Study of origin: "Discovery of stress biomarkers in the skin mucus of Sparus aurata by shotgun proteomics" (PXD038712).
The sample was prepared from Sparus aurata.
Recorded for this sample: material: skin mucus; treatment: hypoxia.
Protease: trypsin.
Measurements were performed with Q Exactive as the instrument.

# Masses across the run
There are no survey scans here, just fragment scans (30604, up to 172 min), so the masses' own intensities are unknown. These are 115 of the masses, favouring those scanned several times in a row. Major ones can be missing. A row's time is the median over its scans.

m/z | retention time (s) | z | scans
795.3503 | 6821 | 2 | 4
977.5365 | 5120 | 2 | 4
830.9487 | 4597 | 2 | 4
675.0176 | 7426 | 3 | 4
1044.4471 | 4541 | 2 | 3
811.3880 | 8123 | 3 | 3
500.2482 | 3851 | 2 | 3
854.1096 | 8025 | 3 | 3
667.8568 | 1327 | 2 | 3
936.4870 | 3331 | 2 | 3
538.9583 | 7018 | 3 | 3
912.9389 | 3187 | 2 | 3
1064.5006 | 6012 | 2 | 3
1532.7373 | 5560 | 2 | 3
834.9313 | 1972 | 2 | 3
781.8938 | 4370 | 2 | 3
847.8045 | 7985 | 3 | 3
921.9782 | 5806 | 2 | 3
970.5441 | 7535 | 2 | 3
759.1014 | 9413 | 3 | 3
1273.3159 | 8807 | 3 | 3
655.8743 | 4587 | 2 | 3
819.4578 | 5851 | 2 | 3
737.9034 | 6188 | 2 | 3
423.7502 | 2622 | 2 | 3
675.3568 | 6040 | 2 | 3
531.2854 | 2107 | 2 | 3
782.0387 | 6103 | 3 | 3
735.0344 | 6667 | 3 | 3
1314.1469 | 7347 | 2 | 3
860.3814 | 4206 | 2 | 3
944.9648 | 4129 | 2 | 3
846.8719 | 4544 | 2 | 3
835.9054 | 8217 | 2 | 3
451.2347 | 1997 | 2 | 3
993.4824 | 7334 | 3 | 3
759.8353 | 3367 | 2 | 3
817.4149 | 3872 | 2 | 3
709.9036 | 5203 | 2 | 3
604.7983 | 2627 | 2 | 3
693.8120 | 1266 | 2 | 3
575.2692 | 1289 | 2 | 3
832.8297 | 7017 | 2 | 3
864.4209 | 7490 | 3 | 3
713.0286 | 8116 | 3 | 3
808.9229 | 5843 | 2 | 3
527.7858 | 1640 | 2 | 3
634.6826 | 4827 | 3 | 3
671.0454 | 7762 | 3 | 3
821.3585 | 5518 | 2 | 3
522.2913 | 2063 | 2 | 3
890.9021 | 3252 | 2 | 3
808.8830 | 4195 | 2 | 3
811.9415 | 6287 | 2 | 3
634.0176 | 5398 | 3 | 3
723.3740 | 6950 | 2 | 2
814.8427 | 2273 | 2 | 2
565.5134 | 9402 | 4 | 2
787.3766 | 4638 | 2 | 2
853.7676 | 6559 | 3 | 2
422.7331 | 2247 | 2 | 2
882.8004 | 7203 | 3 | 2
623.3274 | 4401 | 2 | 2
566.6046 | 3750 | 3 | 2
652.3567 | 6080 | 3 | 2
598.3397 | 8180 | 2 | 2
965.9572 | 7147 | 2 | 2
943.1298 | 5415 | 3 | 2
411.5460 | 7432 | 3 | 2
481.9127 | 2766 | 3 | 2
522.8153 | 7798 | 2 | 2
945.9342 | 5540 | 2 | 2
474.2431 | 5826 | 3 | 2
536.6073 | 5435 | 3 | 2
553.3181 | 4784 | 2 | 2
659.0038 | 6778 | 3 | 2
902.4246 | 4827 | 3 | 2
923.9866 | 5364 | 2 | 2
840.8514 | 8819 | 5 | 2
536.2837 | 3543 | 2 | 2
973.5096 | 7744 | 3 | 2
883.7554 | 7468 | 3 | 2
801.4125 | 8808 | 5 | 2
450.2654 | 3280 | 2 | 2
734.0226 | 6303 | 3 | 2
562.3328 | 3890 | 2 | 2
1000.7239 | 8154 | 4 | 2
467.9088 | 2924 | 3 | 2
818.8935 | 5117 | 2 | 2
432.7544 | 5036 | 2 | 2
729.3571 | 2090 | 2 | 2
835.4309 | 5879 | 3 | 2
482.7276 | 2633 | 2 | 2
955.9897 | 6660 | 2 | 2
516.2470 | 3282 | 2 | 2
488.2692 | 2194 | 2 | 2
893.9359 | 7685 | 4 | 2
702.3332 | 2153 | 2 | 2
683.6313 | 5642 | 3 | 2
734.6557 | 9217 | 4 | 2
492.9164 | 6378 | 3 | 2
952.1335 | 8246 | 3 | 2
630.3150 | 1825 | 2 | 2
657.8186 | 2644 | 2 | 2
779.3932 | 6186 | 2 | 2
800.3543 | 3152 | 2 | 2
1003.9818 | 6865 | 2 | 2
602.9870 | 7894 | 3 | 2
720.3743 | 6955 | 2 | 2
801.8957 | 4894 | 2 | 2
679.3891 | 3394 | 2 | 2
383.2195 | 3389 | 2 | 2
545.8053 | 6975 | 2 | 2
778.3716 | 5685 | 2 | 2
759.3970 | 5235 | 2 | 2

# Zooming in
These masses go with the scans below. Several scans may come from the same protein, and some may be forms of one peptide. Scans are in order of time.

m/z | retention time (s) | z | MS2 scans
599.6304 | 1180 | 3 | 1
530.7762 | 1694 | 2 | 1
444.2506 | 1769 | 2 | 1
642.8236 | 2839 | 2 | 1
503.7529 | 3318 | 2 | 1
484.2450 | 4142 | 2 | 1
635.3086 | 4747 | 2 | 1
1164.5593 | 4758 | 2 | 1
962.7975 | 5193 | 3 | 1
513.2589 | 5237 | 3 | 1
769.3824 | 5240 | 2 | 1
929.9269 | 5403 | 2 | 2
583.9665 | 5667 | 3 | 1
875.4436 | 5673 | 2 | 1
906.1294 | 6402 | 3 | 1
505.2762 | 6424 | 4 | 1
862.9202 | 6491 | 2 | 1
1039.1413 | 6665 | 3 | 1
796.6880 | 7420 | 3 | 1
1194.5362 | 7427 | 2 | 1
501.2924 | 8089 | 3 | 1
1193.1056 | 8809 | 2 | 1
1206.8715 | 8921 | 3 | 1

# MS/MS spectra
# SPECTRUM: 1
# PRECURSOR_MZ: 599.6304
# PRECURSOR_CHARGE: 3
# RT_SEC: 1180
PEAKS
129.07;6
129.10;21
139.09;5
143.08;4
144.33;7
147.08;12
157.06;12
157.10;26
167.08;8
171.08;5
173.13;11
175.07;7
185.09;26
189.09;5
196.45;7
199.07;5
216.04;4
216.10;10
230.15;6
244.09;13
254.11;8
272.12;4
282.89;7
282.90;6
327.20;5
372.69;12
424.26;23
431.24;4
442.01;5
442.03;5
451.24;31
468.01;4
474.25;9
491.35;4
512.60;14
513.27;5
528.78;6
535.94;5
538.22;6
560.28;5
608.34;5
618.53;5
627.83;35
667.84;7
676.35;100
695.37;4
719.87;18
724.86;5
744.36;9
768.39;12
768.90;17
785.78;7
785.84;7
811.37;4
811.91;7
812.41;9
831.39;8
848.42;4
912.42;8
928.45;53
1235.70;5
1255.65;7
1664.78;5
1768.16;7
Interpreted peaks:
- y3, 431.24
- y4, 560.28
- y6, 744.36
- y6^2, 372.69
- y7, 831.39
- y8, 928.45
- y9^2, 528.78
- y11^2, 627.83
- y12^2, 676.35
- y13^2, 719.87
- y14^2, 768.39
- y14^3, 512.60
- y15^2, 811.91
- b2, 175.07
- y12-NH3^2, 667.84
- b2-H2O, 157.06
- b3-H2O, 244.09
- a2, 147.08
- int SP-CO, 157.10
- int SP-H2O, 167.08
- int SP, 185.09
- int TK, 230.15
- int SSP-H2O, 254.11
- int SSP, 272.12
- int PTK, 327.20
- int PPTK, 424.26
- int PSPPTK, 608.34
- y14^2 isotope, 768.90
- y15^2 isotope, 812.41
Potential peptides:
  SSSPSPPTKPSPSEQQR (high, 99%)
From: WAS/WASL interacting protein family member 2 (WIPF2, A0A671TT95)

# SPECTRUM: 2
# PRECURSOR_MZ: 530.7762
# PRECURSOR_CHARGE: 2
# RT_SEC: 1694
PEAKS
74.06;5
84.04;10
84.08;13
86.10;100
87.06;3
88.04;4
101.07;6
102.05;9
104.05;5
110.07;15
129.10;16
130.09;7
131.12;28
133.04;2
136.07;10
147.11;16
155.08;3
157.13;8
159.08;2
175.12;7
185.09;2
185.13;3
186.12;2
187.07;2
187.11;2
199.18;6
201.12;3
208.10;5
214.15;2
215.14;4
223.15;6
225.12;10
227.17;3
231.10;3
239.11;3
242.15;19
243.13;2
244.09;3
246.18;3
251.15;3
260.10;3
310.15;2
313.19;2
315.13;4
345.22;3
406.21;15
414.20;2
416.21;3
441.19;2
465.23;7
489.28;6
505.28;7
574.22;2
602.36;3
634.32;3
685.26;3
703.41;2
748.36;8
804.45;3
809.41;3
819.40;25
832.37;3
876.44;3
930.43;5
Interpreted peaks:
- y1, 147.11
- y2, 246.18
- y3, 406.21
- y4, 505.28
- y5, 634.32
- y6, 748.36
- y7, 819.40
- b2, 242.15
- b3, 313.19
- y1-H2O, 129.10
- y1-NH3, 130.09
- y8-NH3, 930.43
- y8-H2O^2, 465.23
- b2-NH3, 225.12
- a2, 214.15
- int NE, 244.09
- int VC[Carbamidomethyl], 260.10
- int ANE, 315.13
- int ANEV, 414.20
- imm E-H2O, 84.04
- imm K-NH3, 84.08
- imm L/I, 86.10
- imm N, 87.06
- imm Q, 101.07
- imm E, 102.05
- imm C(cam), 133.04
Potential peptides:
  LQANEVC[Carbamidomethyl]VK (high, 99%)
From: Phosphoribosylformylglycinamidine synthase (PFAS, A0A671VX58)

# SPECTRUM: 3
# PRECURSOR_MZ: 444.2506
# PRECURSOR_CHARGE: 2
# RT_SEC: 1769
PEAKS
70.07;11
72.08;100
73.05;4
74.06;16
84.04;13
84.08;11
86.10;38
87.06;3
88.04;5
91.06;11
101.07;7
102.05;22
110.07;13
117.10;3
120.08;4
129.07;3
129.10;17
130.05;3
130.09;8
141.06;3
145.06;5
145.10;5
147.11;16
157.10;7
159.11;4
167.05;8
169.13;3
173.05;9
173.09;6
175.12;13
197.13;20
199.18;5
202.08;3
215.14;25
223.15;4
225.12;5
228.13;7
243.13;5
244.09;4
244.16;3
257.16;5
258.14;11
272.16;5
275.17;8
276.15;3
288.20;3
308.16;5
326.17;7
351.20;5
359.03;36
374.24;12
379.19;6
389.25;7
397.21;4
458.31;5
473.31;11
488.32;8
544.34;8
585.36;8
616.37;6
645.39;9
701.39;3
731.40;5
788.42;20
Interpreted peaks:
- y1, 175.12
- y2, 288.20
- y3, 389.25
- y4, 488.32
- y5, 616.37
- y6, 731.40
- y7, 788.42
- b2, 157.10
- a2, 129.10
- imm V, 72.08
- imm T, 74.06
- imm Q-NH3, 84.04
- imm L/I, 86.10
- imm D, 88.04
- imm Q, 101.07
Potential peptides:
  VGDQVTLR (high, 99%)
From: Alanine--tRNA ligase (AARS, A0A671VHR4)
Likely also present: ELTAVVQK (2+, m/z 444.26): y1 147.11, b2 243.13, y2 275.17, y3 374.24, y4 473.31, y5 544.34, y6 645.39

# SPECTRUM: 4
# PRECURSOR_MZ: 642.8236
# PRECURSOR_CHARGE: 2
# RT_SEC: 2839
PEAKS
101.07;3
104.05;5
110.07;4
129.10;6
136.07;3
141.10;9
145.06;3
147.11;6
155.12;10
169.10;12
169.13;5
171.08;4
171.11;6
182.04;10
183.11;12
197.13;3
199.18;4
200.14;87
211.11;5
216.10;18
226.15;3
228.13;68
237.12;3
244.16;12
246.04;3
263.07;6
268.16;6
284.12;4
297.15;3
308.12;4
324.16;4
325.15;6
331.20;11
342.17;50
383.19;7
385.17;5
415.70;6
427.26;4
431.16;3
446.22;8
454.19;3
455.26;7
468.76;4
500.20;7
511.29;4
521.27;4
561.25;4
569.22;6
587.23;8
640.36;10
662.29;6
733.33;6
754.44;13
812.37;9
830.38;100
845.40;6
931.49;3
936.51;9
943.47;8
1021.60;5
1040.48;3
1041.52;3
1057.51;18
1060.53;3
Interpreted peaks:
- y1, 147.11
- y2, 244.16
- y3, 331.20
- y4, 446.22
- y5, 561.25
- y6, 662.29
- y7, 733.33
- y8, 830.38
- y8^2, 415.70
- y9, 943.47
- y10, 1057.51
- b2, 228.13
- b3, 342.17
- b4, 455.26
- y1-H2O, 129.10
- y2-H2O, 226.15
- y8-H2O, 812.37
- y10-NH3, 1040.48
- b2-NH3, 211.11
- b3-H2O, 324.16
- b3-NH3, 325.15
- a2, 200.14
- a4, 427.26
- int PA-CO, 141.10
- int PA, 169.10
- int PATD, 385.17
- int PATDD, 500.20
- int PATDDS, 587.23
Potential peptides:
  NINIPATDDSPK (high, 99%)
From: Alanine--tRNA ligase (AARS, A0A671VHR4)

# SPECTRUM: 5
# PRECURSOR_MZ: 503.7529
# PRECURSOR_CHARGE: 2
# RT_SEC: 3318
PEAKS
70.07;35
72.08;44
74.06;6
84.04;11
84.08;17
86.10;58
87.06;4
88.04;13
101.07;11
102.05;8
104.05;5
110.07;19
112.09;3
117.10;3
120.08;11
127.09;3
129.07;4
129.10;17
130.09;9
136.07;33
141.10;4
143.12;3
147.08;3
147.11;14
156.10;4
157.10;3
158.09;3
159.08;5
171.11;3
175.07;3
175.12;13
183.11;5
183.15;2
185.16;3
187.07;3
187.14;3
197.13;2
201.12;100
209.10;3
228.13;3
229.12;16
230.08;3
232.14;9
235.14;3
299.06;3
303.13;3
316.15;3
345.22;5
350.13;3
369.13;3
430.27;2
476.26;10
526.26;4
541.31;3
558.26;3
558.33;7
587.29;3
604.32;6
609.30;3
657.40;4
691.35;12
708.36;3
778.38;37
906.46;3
Interpreted peaks:
- y1, 175.12
- y2, 232.14
- y3, 345.22
- y4, 476.26
- y5, 604.32
- y6, 691.35
- y7, 778.38
- b2, 229.12
- b3, 316.15
- y1-NH3, 158.09
- y5-NH3, 587.29
- a1, 88.04
- a2, 201.12
- int IG-CO, 143.12
- int SS-CO, 147.08
- int IG, 171.11
- int SS, 175.07
- int SSQ, 303.13
- imm Q-NH3, 84.04
- imm L/I, 86.10
- imm Q, 101.07
- imm M, 104.05
- imm R-NH3, 112.09
Potential peptides:
  DISSQMIGR (high, 99%)
From: Succinate--CoA ligase [ADP-forming] subunit beta, mitochondrial (SUCLA2, A0A671TS27)

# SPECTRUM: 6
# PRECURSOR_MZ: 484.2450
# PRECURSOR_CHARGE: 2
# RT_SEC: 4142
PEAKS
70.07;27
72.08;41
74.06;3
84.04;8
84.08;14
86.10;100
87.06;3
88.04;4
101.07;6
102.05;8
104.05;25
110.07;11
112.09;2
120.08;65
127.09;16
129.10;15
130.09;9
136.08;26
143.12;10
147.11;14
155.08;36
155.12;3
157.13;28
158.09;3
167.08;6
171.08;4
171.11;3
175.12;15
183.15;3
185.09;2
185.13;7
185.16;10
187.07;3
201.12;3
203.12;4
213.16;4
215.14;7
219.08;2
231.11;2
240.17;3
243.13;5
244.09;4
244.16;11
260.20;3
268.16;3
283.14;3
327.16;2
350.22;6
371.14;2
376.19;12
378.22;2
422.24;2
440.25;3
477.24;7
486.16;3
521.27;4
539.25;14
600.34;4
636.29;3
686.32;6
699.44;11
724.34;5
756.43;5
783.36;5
Interpreted peaks:
- y1, 147.11
- y2, 244.16
- y4, 521.27
- y5, 636.29
- y6, 783.36
- b2, 185.13
- y1-H2O, 129.10
- y1-NH3, 130.09
- a2, 157.13
- imm P, 70.07
- imm K-NH3, 84.08
- imm L/I, 86.10
- imm N, 87.06
- imm D, 88.04
- imm F, 120.08
- imm Y, 136.08
Potential peptides:
  ALFDYNPK (fairly high, 90%)
From: MAGUK p55 scaffold protein 7a (MPP7, A0A671YN75)

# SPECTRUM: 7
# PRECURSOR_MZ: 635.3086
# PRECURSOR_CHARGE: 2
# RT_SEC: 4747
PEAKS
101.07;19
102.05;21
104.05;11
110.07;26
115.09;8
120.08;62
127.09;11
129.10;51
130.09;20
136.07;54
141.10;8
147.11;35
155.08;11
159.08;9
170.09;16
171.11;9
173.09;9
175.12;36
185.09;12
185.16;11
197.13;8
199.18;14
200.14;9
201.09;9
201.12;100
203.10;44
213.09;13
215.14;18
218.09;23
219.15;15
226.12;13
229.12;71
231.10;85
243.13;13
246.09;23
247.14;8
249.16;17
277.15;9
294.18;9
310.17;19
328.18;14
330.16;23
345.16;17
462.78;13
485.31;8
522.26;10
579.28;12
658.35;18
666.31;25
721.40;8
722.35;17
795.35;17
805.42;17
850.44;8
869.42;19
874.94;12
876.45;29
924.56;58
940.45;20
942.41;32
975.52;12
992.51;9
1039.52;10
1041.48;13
Interpreted peaks:
- y1, 147.11
- y2, 310.17
- y4, 522.26
- y5, 579.28
- y6, 666.31
- y7, 795.35
- y8, 942.41
- y9, 1041.48
- b2, 229.12
- b3, 328.18
- y1-H2O, 129.10
- y1-NH3, 130.09
- a2, 201.12
- imm E, 102.05
- imm F, 120.08
- imm Y, 136.07
Potential peptides:
  DIVFESGPDYK (fairly high, 90%)
From: Protein-glucosylgalactosylhydroxylysine glucosidase (PGGHG, A0A671WJK1)

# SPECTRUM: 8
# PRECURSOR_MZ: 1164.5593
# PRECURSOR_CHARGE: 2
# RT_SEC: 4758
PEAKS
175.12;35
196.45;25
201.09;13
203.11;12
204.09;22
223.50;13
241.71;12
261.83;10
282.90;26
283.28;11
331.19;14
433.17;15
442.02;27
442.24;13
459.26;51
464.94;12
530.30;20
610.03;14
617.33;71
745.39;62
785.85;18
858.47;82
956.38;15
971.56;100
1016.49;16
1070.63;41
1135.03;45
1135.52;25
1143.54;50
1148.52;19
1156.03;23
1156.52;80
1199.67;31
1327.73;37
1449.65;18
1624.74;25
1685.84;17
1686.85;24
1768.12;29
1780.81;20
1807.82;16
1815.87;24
Interpreted peaks:
- y1, 175.12
- y4, 459.26
- y5, 530.30
- y6, 617.33
- y7, 745.39
- y8, 858.47
- y9, 971.56
- y10, 1070.63
- y11, 1199.67
- y12, 1327.73
- y15, 1685.84
- b2, 201.09
- p-NH3^2, 1156.03
- y15 isotope, 1686.85
Potential peptides:
  AEANQEDDQQEVLLQSAGVQR (high, 99%)
From: Protein phosphatase 1E (ppm1f, A0A671VGB9)

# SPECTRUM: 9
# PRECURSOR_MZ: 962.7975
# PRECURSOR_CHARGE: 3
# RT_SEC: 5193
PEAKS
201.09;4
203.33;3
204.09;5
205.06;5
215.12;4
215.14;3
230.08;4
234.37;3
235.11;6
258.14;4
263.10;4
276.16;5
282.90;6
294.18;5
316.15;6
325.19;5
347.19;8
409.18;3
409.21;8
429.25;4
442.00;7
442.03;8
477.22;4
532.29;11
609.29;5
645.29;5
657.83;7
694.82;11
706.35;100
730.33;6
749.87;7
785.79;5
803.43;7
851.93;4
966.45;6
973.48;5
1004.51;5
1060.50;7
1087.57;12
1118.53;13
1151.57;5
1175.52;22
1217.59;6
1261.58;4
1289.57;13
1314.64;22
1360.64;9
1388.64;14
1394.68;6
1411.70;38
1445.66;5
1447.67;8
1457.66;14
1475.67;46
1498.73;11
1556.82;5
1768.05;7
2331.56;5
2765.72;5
Interpreted peaks:
- y2, 276.16
- y3, 347.19
- y7, 803.43
- y10, 1118.53
- y11, 1217.59
- y12, 1314.64
- y12^2, 657.83
- y13, 1411.70
- y13^2, 706.35
- y14, 1498.73
- y14^2, 749.87
- b2, 263.10
- b4, 532.29
- b8, 973.48
- b9, 1060.50
- b10, 1175.52
- b11, 1289.57
- b11^2, 645.29
- b12, 1388.64
- b12^2, 694.82
- b13, 1475.67
- y2-H2O, 258.14
- y13-NH3, 1394.68
- b13-H2O, 1457.66
- b23-H2O^2, 1261.58
- a2, 235.11
- a12, 1360.64
- a13, 1447.67
- int AE, 201.09
- int DN, 230.08
- int PPV, 294.18
- int PPVD, 409.21
- int PPVDAE, 609.29
Potential peptides:
  DFLRPENTSDNVSPPVDAETQQVAEK (high, 99%)
From: SURP and G-patch domain containing 1 (SUGP1, A0A671WWN5)

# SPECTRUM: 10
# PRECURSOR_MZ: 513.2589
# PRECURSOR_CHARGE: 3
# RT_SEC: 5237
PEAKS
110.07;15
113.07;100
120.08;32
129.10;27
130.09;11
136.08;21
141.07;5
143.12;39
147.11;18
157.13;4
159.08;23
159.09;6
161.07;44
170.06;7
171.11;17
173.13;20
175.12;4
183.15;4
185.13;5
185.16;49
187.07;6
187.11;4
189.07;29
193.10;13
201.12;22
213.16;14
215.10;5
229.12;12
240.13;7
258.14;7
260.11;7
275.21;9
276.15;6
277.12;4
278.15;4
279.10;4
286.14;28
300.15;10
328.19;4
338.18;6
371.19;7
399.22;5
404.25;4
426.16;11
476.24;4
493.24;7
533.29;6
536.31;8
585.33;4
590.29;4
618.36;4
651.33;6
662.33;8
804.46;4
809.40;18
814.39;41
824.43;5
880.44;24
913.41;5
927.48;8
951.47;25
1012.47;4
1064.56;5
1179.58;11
Interpreted peaks:
- y1, 147.11
- y2, 275.21
- y3, 404.25
- y4, 533.29
- y5, 662.33
- y6, 809.40
- y7, 880.44
- y8, 951.47
- y8^2, 476.24
- y9, 1064.56
- y10, 1179.58
- y10^2, 590.29
- b2, 189.07
- b3, 260.11
- y1-H2O, 129.10
- y1-NH3, 130.09
- y4-H2O^2, 258.14
- a2, 161.07
- int AVD, 286.14
- int DLA, 300.15
- int VDL, 328.19
- int DLAA, 371.19
- int AVDL, 399.22
- imm F, 120.08
Potential peptides:
  GMAVDLAAFEEEKK (high, 99%)
From: Alanine--tRNA ligase (AARS, A0A671VHR4)

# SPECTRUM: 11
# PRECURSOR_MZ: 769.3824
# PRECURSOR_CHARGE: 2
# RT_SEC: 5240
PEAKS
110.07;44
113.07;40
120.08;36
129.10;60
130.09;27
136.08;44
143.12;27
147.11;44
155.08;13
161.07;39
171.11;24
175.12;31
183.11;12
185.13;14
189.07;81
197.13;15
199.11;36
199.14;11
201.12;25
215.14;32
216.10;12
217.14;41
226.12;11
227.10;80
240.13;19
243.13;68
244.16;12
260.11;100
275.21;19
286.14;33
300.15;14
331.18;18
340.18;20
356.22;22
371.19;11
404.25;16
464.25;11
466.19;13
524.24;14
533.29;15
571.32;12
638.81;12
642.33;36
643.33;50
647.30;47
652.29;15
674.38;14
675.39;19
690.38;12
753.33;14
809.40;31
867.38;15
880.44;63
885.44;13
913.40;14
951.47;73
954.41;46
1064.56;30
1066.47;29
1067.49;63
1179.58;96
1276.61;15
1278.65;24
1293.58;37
The same neutral mass as scan 10, in a different charge state and at about the same time. The peaks in common include that scan's y2, y3, y4, y6, y7, y8, y9 and y10.
Interpreted peaks:
- y1, 147.11
- y2, 275.21
- y3, 404.25
- y4, 533.29
- y6, 809.40
- y7, 880.44
- y8, 951.47
- y9, 1064.56
- y10, 1179.58
- y11, 1278.65
- b2, 189.07
- b3, 260.11
- y1-H2O, 129.10
- y1-NH3, 130.09
- a2, 161.07
- int AVD, 286.14
- int DLA, 300.15
- int DLAA, 371.19
- imm F, 120.08
Potential peptides:
  GMAVDLAAFEEEKK (high, 99%)
From: Alanine--tRNA ligase (AARS, A0A671VHR4)
Likely also present: MIPELSNTSVC[Carbamidomethyl]MR (2+, m/z 769.36): y1 175.12, y3 466.19, y5 652.29, y6 753.33, y7 867.38, y8 954.41, y9 1067.49, y11 1293.58

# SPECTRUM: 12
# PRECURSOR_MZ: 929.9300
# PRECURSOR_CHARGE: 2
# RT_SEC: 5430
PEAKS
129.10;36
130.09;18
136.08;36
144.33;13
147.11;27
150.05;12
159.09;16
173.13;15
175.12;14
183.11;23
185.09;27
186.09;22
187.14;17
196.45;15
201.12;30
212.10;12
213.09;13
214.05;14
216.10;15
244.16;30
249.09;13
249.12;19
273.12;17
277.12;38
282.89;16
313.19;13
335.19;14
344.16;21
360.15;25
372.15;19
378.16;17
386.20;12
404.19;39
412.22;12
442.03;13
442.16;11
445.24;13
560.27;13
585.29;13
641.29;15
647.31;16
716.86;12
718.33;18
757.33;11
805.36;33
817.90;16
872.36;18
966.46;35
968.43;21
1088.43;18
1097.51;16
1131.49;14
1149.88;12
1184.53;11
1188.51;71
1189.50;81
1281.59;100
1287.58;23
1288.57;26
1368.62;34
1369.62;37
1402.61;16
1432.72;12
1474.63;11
Interpreted peaks:
- y1, 175.12
- y5, 560.27
- y6, 647.31
- y9, 966.46
- y10, 1097.51
- y11, 1184.53
- y12, 1281.59
- y12^2, 641.29
- y13, 1368.62
- b2, 277.12
- b3, 378.16
- b3-H2O, 360.15
- a2, 249.12
- imm Y, 136.08
- y13 isotope, 1369.62
Potential peptides:
  FETLSPSMGYVSGEQAR (fairly high, 90%)
From: Intersectin 2b (ITSN2, A0A671UZT7)
Likely also present: LSANADVGYYSWQC[Carbamidomethyl]PK (2+, m/z 929.93): y1 147.11, b2 201.12, y2 244.16, b4 386.20, y3 404.19, y5 718.33, y6 805.36, y8 1131.49, y9 1188.51, y10 1287.58, y11 1402.61

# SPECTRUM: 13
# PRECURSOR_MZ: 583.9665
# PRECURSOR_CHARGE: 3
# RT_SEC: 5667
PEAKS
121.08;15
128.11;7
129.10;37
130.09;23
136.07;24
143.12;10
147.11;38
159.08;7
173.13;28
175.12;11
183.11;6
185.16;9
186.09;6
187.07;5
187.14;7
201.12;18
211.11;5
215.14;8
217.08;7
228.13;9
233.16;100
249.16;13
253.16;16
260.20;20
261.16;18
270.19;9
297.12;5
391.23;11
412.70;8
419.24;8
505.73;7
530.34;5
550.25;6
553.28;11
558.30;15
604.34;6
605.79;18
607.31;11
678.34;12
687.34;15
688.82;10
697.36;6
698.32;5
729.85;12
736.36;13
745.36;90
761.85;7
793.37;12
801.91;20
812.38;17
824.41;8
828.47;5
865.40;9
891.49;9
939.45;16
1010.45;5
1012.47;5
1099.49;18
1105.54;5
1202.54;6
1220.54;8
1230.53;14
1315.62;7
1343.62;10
Interpreted peaks:
- y1, 147.11
- y2, 260.20
- y3, 391.23
- y5, 607.31
- y6, 678.34
- y7, 793.37
- y12, 1220.54
- y13^2, 688.82
- y14^2, 745.36
- y15^2, 801.91
- b2, 261.16
- b4, 530.34
- b8, 828.47
- y1-H2O, 129.10
- y1-NH3, 130.09
- y12-H2O, 1202.54
- y14-H2O^2, 736.36
- a2, 233.16
- int AS, 159.08
- int DA, 187.07
- int SE, 217.08
- int LR, 270.19
Potential peptides:
  FILRPGGSEDASEMLK (high, 99%)
From: Thimet oligopeptidase (THOP1, A0A671VJU2)

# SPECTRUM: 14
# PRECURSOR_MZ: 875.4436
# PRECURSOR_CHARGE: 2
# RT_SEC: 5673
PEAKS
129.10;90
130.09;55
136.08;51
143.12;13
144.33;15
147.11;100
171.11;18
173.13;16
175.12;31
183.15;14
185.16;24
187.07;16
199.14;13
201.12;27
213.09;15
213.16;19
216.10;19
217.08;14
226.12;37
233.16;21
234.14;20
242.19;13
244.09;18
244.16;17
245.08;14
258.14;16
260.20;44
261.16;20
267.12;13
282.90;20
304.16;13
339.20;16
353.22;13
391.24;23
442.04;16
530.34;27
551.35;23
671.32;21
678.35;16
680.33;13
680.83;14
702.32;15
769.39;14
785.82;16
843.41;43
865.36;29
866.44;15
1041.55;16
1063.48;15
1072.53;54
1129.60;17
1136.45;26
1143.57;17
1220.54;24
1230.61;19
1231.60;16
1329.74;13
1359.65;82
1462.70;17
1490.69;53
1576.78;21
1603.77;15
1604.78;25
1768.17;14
Same neutral mass as scan 13, in a different charge state and at about the same time. The peaks in common include scan 13's b2, b4, y1, y2, y3, y6 and y12.
Interpreted peaks:
- y1, 147.11
- y2, 260.20
- y3, 391.24
- y6, 678.35
- y12, 1220.54
- b2, 261.16
- b4, 530.34
- b10, 1072.53
- b11, 1143.57
- b12, 1230.61
- b13, 1359.65
- b13^2, 680.33
- b14, 1490.69
- b15, 1603.77
- y1-H2O, 129.10
- y1-NH3, 130.09
- y2-H2O, 242.19
- b13-H2O^2, 671.32
- a2, 233.16
- p-H2O^2, 866.44
- b13^2 isotope, 680.83
- b15 isotope, 1604.78
Potential peptides:
  FILRPGGSEDASEMLK (high, 99%)
From: Thimet oligopeptidase (THOP1, A0A671VJU2)

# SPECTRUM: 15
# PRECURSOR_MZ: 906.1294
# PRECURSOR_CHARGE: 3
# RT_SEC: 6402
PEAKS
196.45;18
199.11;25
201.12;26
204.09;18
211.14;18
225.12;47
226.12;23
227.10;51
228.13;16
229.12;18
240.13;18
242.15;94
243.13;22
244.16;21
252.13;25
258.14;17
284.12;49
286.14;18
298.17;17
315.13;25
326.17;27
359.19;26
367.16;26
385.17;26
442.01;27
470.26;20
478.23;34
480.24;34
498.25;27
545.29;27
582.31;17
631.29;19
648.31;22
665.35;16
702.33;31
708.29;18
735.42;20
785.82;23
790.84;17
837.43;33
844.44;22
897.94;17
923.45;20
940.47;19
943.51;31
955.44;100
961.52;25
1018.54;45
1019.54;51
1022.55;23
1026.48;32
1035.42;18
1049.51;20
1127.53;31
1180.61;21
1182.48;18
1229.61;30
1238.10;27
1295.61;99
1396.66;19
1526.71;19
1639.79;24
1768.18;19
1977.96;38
Interpreted peaks:
- y8, 955.44
- y8^2, 478.23
- y9, 1026.48
- y10, 1127.53
- y12, 1295.61
- y12^2, 648.31
- y13, 1396.66
- y18, 1977.96
- y23^2, 1238.10
- b2, 242.15
- y23-NH3^2, 1229.61
- b2-NH3, 225.12
- int PGE, 284.12
- int PGET, 385.17
- int PGETL, 498.25
- int PEILE, 582.31
- int PQESEH, 708.29
Potential peptides:
  IQPGETLPEILETPATAPQESEHTK (fairly high, 90%)
From: IQ motif containing GTPase activating protein 2 (IQGAP2, A0A671TM12)

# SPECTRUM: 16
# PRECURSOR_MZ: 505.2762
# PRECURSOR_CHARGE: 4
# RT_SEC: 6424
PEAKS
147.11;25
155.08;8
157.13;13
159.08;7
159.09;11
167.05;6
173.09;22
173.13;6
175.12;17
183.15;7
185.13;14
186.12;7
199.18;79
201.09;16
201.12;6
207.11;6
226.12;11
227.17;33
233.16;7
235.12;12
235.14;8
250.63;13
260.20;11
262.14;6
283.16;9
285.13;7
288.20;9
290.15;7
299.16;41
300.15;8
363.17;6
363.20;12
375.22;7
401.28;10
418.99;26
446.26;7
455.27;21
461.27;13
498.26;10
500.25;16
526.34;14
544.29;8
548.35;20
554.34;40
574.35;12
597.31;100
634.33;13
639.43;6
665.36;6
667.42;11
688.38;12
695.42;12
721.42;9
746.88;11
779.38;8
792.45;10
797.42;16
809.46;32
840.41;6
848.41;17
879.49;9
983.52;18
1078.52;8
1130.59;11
Interpreted peaks:
- y1, 175.12
- y3, 363.20
- y4, 500.25
- y4^2, 250.63
- y5, 597.31
- y5^2, 299.16
- y7, 797.42
- y9, 983.52
- y10, 1130.59
- y11^2, 634.33
- y13^2, 746.88
- y13^3, 498.26
- b2, 227.17
- y5-H2O^2, 290.15
- a2, 199.18
- int LA-CO, 157.13
- int VT-CO, 173.13
- int LA, 185.13
- int VT, 201.12
- int PQ, 226.12
- int PH, 235.12
- int HF, 285.13
- int LAD, 300.15
- int PQH, 363.17
Potential peptides:
  LLLADPQHFSVTVPHTSR (high, 99%)
From: MAGUK p55 scaffold protein 7a (MPP7, A0A671YN75)
Likely also present: GKLEHASAFLSNLK (3+, m/z 505.62): y1 147.11, b2 186.12, y2 260.20, y4 461.27, y5 574.35, y6 721.42, y8 879.49

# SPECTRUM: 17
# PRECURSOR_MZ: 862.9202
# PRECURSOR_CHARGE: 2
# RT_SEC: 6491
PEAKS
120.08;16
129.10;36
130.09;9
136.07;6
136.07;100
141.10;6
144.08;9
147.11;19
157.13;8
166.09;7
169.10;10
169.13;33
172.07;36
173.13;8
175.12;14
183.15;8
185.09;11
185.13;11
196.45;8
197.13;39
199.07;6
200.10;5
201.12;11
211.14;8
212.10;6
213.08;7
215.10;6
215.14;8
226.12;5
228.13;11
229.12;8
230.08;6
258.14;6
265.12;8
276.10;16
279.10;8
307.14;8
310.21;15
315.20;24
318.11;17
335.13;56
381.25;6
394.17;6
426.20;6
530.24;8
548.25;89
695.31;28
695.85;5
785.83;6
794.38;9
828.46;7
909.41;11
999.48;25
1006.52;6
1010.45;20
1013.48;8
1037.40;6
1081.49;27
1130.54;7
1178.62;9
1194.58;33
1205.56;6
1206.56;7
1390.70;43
Interpreted peaks:
- y1, 147.11
- y2, 307.14
- y3, 394.17
- y5, 548.25
- y6, 695.31
- y7, 794.38
- y8, 909.41
- y9, 1010.45
- y10, 1081.49
- y11, 1194.58
- y13, 1390.70
- y13^2, 695.85
- b2, 172.07
- b3, 335.13
- y1-H2O, 129.10
- y1-NH3, 130.09
- y5-H2O, 530.24
- b3-NH3, 318.11
- a2, 144.08
- int IA-CO, 157.13
- int PV-CO, 169.13
- int IA, 185.13
- int PV, 197.13
- int DV, 215.10
- int PVI, 310.21
- int PVIA, 381.25
- imm F, 120.08
- imm Y, 136.07
Potential peptides:
  NGYPVIATDVFPGSC[Carbamidomethyl]K (high, 99%)
From: 3-hydroxyisobutyrate dehydrogenase (hibadha, A0A671Y5D6)

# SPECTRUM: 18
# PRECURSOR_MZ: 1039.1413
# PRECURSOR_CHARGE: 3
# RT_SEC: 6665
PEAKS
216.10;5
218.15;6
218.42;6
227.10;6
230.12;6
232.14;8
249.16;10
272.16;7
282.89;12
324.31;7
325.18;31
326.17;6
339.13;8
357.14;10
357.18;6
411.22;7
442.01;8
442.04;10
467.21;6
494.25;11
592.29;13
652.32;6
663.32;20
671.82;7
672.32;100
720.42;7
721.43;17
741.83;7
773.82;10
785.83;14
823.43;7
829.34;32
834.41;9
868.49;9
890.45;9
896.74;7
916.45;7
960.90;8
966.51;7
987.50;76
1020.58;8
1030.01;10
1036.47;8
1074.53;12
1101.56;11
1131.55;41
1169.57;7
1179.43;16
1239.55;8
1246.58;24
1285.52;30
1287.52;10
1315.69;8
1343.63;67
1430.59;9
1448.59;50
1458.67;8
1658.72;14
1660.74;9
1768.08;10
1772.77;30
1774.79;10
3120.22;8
Interpreted peaks:
- y5, 592.29
- y6, 663.32
- y9, 890.45
- y10, 987.50
- y10^2, 494.25
- y11, 1074.53
- y12, 1131.55
- y13, 1246.58
- y14, 1343.63
- y14^2, 672.32
- y17^2, 834.41
- b7, 829.34
- b11, 1285.52
- b12, 1448.59
- b14, 1658.72
- b15, 1772.77
- y20-NH3^2, 1036.47
- b12-H2O, 1430.59
- a2, 249.16
- int PLN, 325.18
- int PN[Deamidated]GS, 357.14
Potential peptides:
  YLDDQGHPTEEYPLNPN[Deamidated]GSPGGIAGLC[Carbamidomethyl]SR (fairly high, 90%)
From: Phosphoribosylformylglycinamidine synthase (PFAS, A0A671VX58)

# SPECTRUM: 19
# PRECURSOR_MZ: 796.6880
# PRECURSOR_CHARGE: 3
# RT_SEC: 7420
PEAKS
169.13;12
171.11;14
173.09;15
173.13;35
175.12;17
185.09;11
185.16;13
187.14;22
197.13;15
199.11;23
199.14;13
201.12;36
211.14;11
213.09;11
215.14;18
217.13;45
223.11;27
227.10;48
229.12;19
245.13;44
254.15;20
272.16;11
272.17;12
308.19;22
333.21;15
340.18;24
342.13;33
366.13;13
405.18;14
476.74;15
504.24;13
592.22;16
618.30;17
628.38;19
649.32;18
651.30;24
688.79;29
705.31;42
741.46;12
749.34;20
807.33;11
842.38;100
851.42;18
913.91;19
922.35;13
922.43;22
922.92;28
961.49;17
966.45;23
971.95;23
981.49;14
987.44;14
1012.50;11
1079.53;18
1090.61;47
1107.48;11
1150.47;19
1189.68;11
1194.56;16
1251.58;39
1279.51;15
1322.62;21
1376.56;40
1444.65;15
Interpreted peaks:
- y3, 333.21
- y7, 807.33
- y8, 922.35
- y10, 1150.47
- y11, 1279.51
- y12, 1376.56
- y12^2, 688.79
- y15^2, 842.38
- b3, 366.13
- b5, 592.22
- b6, 705.31
- b9, 1012.50
- a2, 223.11
- int LPP, 308.19
- int PEL, 340.18
- int DPE, 342.13
- int PPLPED, 649.32
Potential peptides:
  SYDPELPPLPEDIDDDEDSVK (fairly high, 90%)
From: MAGUK p55 scaffold protein 7a (MPP7, A0A671YN75)

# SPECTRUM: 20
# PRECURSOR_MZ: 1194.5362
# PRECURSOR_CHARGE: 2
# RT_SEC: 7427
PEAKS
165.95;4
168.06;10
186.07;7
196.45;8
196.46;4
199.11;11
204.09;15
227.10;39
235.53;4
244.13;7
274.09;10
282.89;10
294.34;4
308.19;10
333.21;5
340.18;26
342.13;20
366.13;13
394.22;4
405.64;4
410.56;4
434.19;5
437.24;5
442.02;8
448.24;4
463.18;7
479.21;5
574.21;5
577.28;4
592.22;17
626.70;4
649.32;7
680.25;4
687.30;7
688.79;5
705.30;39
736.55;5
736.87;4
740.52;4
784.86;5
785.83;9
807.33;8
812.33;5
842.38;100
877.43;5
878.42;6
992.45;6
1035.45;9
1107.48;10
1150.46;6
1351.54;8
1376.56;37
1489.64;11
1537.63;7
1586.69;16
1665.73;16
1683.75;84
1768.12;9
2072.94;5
Same neutral mass as scan 19, at another charge and at about the same time. Shared peaks include scan 19's b5, b6, y3, y7, y10, y12, y12^2 and y15^2.
Interpreted peaks:
- y3, 333.21
- y4, 448.24
- y5, 577.28
- y7, 807.33
- y9, 1035.45
- y10, 1150.46
- y12, 1376.56
- y12^2, 688.79
- y13, 1489.64
- y14, 1586.69
- y15, 1683.75
- y15^2, 842.38
- b3, 366.13
- b4, 463.18
- b5, 592.22
- b6, 705.30
- y15-H2O, 1665.73
- b5-H2O, 574.21
- b6-H2O, 687.30
- int PE-CO, 199.11
- int PE, 227.10
- int LPP, 308.19
- int PEL, 340.18
- int DPE, 342.13
- int PELP, 437.24
- int PPLPED, 649.32
Potential peptides:
  SYDPELPPLPEDIDDDEDSVK (high, 99%)
From: MAGUK p55 scaffold protein 7a (MPP7, A0A671YN75)

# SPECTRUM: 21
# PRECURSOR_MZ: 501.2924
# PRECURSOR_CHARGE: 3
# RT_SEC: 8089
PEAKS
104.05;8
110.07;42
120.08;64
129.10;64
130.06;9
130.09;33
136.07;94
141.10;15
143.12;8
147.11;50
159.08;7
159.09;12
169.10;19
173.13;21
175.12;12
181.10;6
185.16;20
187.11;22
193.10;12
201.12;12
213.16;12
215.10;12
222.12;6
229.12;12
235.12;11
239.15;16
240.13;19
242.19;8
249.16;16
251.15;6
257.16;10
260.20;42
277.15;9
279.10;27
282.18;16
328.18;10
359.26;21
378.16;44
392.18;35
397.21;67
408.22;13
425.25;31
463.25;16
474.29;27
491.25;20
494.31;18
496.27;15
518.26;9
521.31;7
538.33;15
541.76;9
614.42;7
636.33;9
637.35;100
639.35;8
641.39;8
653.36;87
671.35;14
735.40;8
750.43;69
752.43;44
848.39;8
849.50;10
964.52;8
Interpreted peaks:
- y1, 147.11
- y2, 260.20
- y3, 359.26
- y4, 474.29
- y5, 637.35
- y6, 750.43
- y7, 849.50
- y8, 964.52
- b2, 257.16
- b4, 425.25
- b5, 538.33
- b6, 653.36
- b7, 752.43
- y1-H2O, 129.10
- y1-NH3, 130.09
- y2-H2O, 242.19
- b2-H2O, 239.15
- b2-NH3, 240.13
- b2-H2O^2, 120.08
- b3-NH3^2, 169.10
- b4-NH3, 408.22
- b5-NH3, 521.31
- b6-NH3, 636.33
- b7-NH3, 735.40
- int VL-CO, 185.16
- int DV-CO, 187.11
- int LD-CO, 201.12
- int VL, 213.16
- int DV, 215.10
- int LD, 229.12
- int LY-CO, 249.16
- int LY, 277.15
- int YD, 279.10
- int PAL, 282.18
- int LDV, 328.18
- int YDV, 378.16
- int LYD, 392.18
- int PALD, 397.21
- int DVLY, 491.25
- int PALDV, 496.27
- imm Y, 136.07
Potential peptides:
  KQPALDVLYDVIK (high, 99%)
From: Eukaryotic translation initiation factor 3 subunit A (EIF3A, A0A671XTV4)

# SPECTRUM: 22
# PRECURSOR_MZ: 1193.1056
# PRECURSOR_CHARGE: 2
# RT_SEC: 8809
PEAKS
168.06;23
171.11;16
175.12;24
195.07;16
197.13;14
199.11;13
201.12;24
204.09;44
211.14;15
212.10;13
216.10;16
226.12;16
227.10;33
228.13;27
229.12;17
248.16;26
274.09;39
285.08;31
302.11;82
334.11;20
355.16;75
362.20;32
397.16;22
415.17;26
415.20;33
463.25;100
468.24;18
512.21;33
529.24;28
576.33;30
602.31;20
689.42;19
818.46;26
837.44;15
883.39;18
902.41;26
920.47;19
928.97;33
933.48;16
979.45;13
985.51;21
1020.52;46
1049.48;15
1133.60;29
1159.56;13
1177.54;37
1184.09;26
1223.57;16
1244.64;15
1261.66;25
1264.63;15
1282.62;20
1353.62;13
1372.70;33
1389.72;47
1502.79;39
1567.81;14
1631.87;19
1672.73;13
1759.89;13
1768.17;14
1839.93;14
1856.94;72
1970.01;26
Interpreted peaks:
- y2, 248.16
- y3, 362.20
- y4, 463.25
- y5, 576.33
- y6, 689.42
- y7, 818.46
- y8, 933.48
- y9, 1020.52
- y10, 1133.60
- y11, 1261.66
- y12, 1389.72
- y13, 1502.79
- y15, 1759.89
- y16, 1856.94
- y16^2, 928.97
- b2, 302.11
- b3, 415.20
- b4, 529.24
- b7, 883.39
- y11-NH3, 1244.64
- y12-NH3, 1372.70
- y16-NH3, 1839.93
- y16-NH3^2, 920.47
- b4-NH3, 512.21
- b8-NH3, 979.45
- p-H2O^2, 1184.09
- int PE-CO, 199.11
- int LS, 201.12
- int NP, 212.10
- int TN, 216.10
- int PE, 227.10
- int LN, 228.13
- int DL, 229.12
- int PEQ, 355.16
- int PEQI, 468.24
Potential peptides:
  WDLNPEQIQQLSDELITNTK (high, 99%)
From: Thimet oligopeptidase (THOP1, A0A671VJU2)

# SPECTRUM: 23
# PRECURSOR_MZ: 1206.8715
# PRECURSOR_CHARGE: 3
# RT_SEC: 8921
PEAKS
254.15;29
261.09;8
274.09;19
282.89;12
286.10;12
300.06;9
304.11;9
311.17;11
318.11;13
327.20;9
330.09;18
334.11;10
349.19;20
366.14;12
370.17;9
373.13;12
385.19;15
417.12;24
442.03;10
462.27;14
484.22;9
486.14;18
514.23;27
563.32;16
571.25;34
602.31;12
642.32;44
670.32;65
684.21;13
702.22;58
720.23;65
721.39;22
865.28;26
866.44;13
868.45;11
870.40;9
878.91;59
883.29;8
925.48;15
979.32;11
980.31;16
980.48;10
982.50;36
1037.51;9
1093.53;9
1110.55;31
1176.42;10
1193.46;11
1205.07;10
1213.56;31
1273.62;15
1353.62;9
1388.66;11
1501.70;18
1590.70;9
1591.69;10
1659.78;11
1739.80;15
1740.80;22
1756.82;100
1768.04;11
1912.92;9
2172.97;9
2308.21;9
Interpreted peaks:
- y3, 349.19
- y4, 462.27
- y5, 563.32
- y7, 721.39
- y8, 868.45
- y9, 925.48
- y10, 982.50
- y11, 1110.55
- y12, 1273.62
- y14, 1501.70
- y16, 1659.78
- y17, 1756.82
- y17^2, 878.91
- y19, 1912.92
- y21, 2172.97
- y24^2, 1213.56
- b2, 330.09
- b3, 417.12
- b6, 720.23
- b7, 883.29
- b10, 1193.46
- y11-NH3, 1093.53
- y17-NH3, 1739.80
- y17-NH3^2, 870.40
- y24-NH3^2, 1205.07
- b4-H2O, 486.14
- b6-H2O, 702.22
- b7-H2O, 865.28
- b8-H2O, 979.32
- b8-NH3, 980.31
- b10-NH3, 1176.42
- int VPG, 254.15
- int ME, 261.09
- int SDT-H2O, 286.10
- int SDT, 304.11
- int NPV, 311.17
- int MEG, 318.11
- int PSAN, 370.17
- int PGVM, 385.19
- int PSANN, 484.22
- int PGVME, 514.23
- int PGVMEG, 571.25
- y17-NH3 isotope, 1740.80
Potential peptides:
  C[Pyro-carbamidomethyl]WSSDTYNPVPGVMEGVPSANNYQGGFGTTLMAK (medium, 75%)
  other (very low, 25%)
From: 3-hydroxyisobutyrate dehydrogenase (hibadha, A0A671Y5D6), if the peptide is right

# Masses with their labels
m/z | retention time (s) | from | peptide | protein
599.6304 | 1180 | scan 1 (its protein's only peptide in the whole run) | SSSPSPPTKPSPSEQQR | WIPF2 (rests on one peptide)
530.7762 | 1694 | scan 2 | LQANEVC[Carbamidomethyl]VK | PFAS
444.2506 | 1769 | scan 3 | VGDQVTLR | AARS
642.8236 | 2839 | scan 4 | NINIPATDDSPK | AARS
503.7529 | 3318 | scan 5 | DISSQMIGR | SUCLA2
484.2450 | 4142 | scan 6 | ALFDYNPK | MPP7
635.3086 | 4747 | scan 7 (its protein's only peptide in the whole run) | DIVFESGPDYK | PGGHG (rests on one peptide)
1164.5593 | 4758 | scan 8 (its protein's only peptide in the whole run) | AEANQEDDQQEVLLQSAGVQR | ppm1f (rests on one peptide)
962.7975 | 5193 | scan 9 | DFLRPENTSDNVSPPVDAETQQVAEK | SUGP1
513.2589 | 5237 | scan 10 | GMAVDLAAFEEEKK | AARS
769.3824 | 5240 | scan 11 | GMAVDLAAFEEEKK | AARS
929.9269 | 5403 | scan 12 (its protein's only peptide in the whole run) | FETLSPSMGYVSGEQAR | ITSN2 (rests on one peptide)
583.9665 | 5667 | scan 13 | FILRPGGSEDASEMLK | THOP1
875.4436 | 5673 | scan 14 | FILRPGGSEDASEMLK | THOP1
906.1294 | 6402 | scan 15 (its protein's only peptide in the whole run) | IQPGETLPEILETPATAPQESEHTK | IQGAP2 (rests on one peptide)
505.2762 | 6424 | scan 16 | LLLADPQHFSVTVPHTSR | MPP7
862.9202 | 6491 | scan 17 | NGYPVIATDVFPGSC[Carbamidomethyl]K | hibadha
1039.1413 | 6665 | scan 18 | YLDDQGHPTEEYPLNPN[Deamidated]GSPGGIAGLC[Carbamidomethyl]SR | PFAS
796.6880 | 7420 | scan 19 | SYDPELPPLPEDIDDDEDSVK | MPP7
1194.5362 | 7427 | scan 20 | SYDPELPPLPEDIDDDEDSVK | MPP7
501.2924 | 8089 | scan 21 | KQPALDVLYDVIK | EIF3A
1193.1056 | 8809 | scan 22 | WDLNPEQIQQLSDELITNTK | THOP1
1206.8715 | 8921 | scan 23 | C[Pyro-carbamidomethyl]WSSDTYNPVPGVMEGVPSANNYQGGFGTTLMAK (uncertain) | hibadha, if the peptide is right

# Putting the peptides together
- Scans 2 and 18: 2 peptides of Phosphoribosylformylglycinamidine synthase (PFAS, A0A671VX58). These scans cover residues 1076-1084 and 1303-1331 of its 1382 residues.
- Scans 3, 4, 10 and 11: 3 peptides of Alanine--tRNA ligase (AARS, A0A671VHR4). These scans cover residues 441-454, 483-494 and 593-600 of its 974 residues.
- Scans 6, 16, 19 and 20: 3 peptides of MAGUK p55 scaffold protein 7a (MPP7, A0A671YN75). These scans cover residues 118-138, 235-242 and 427-444 of its 615 residues.
- Scans 13, 14 and 22: 2 peptides of Thimet oligopeptidase (THOP1, A0A671VJU2). These scans cover residues 57-76 and 674-689 of its 719 residues.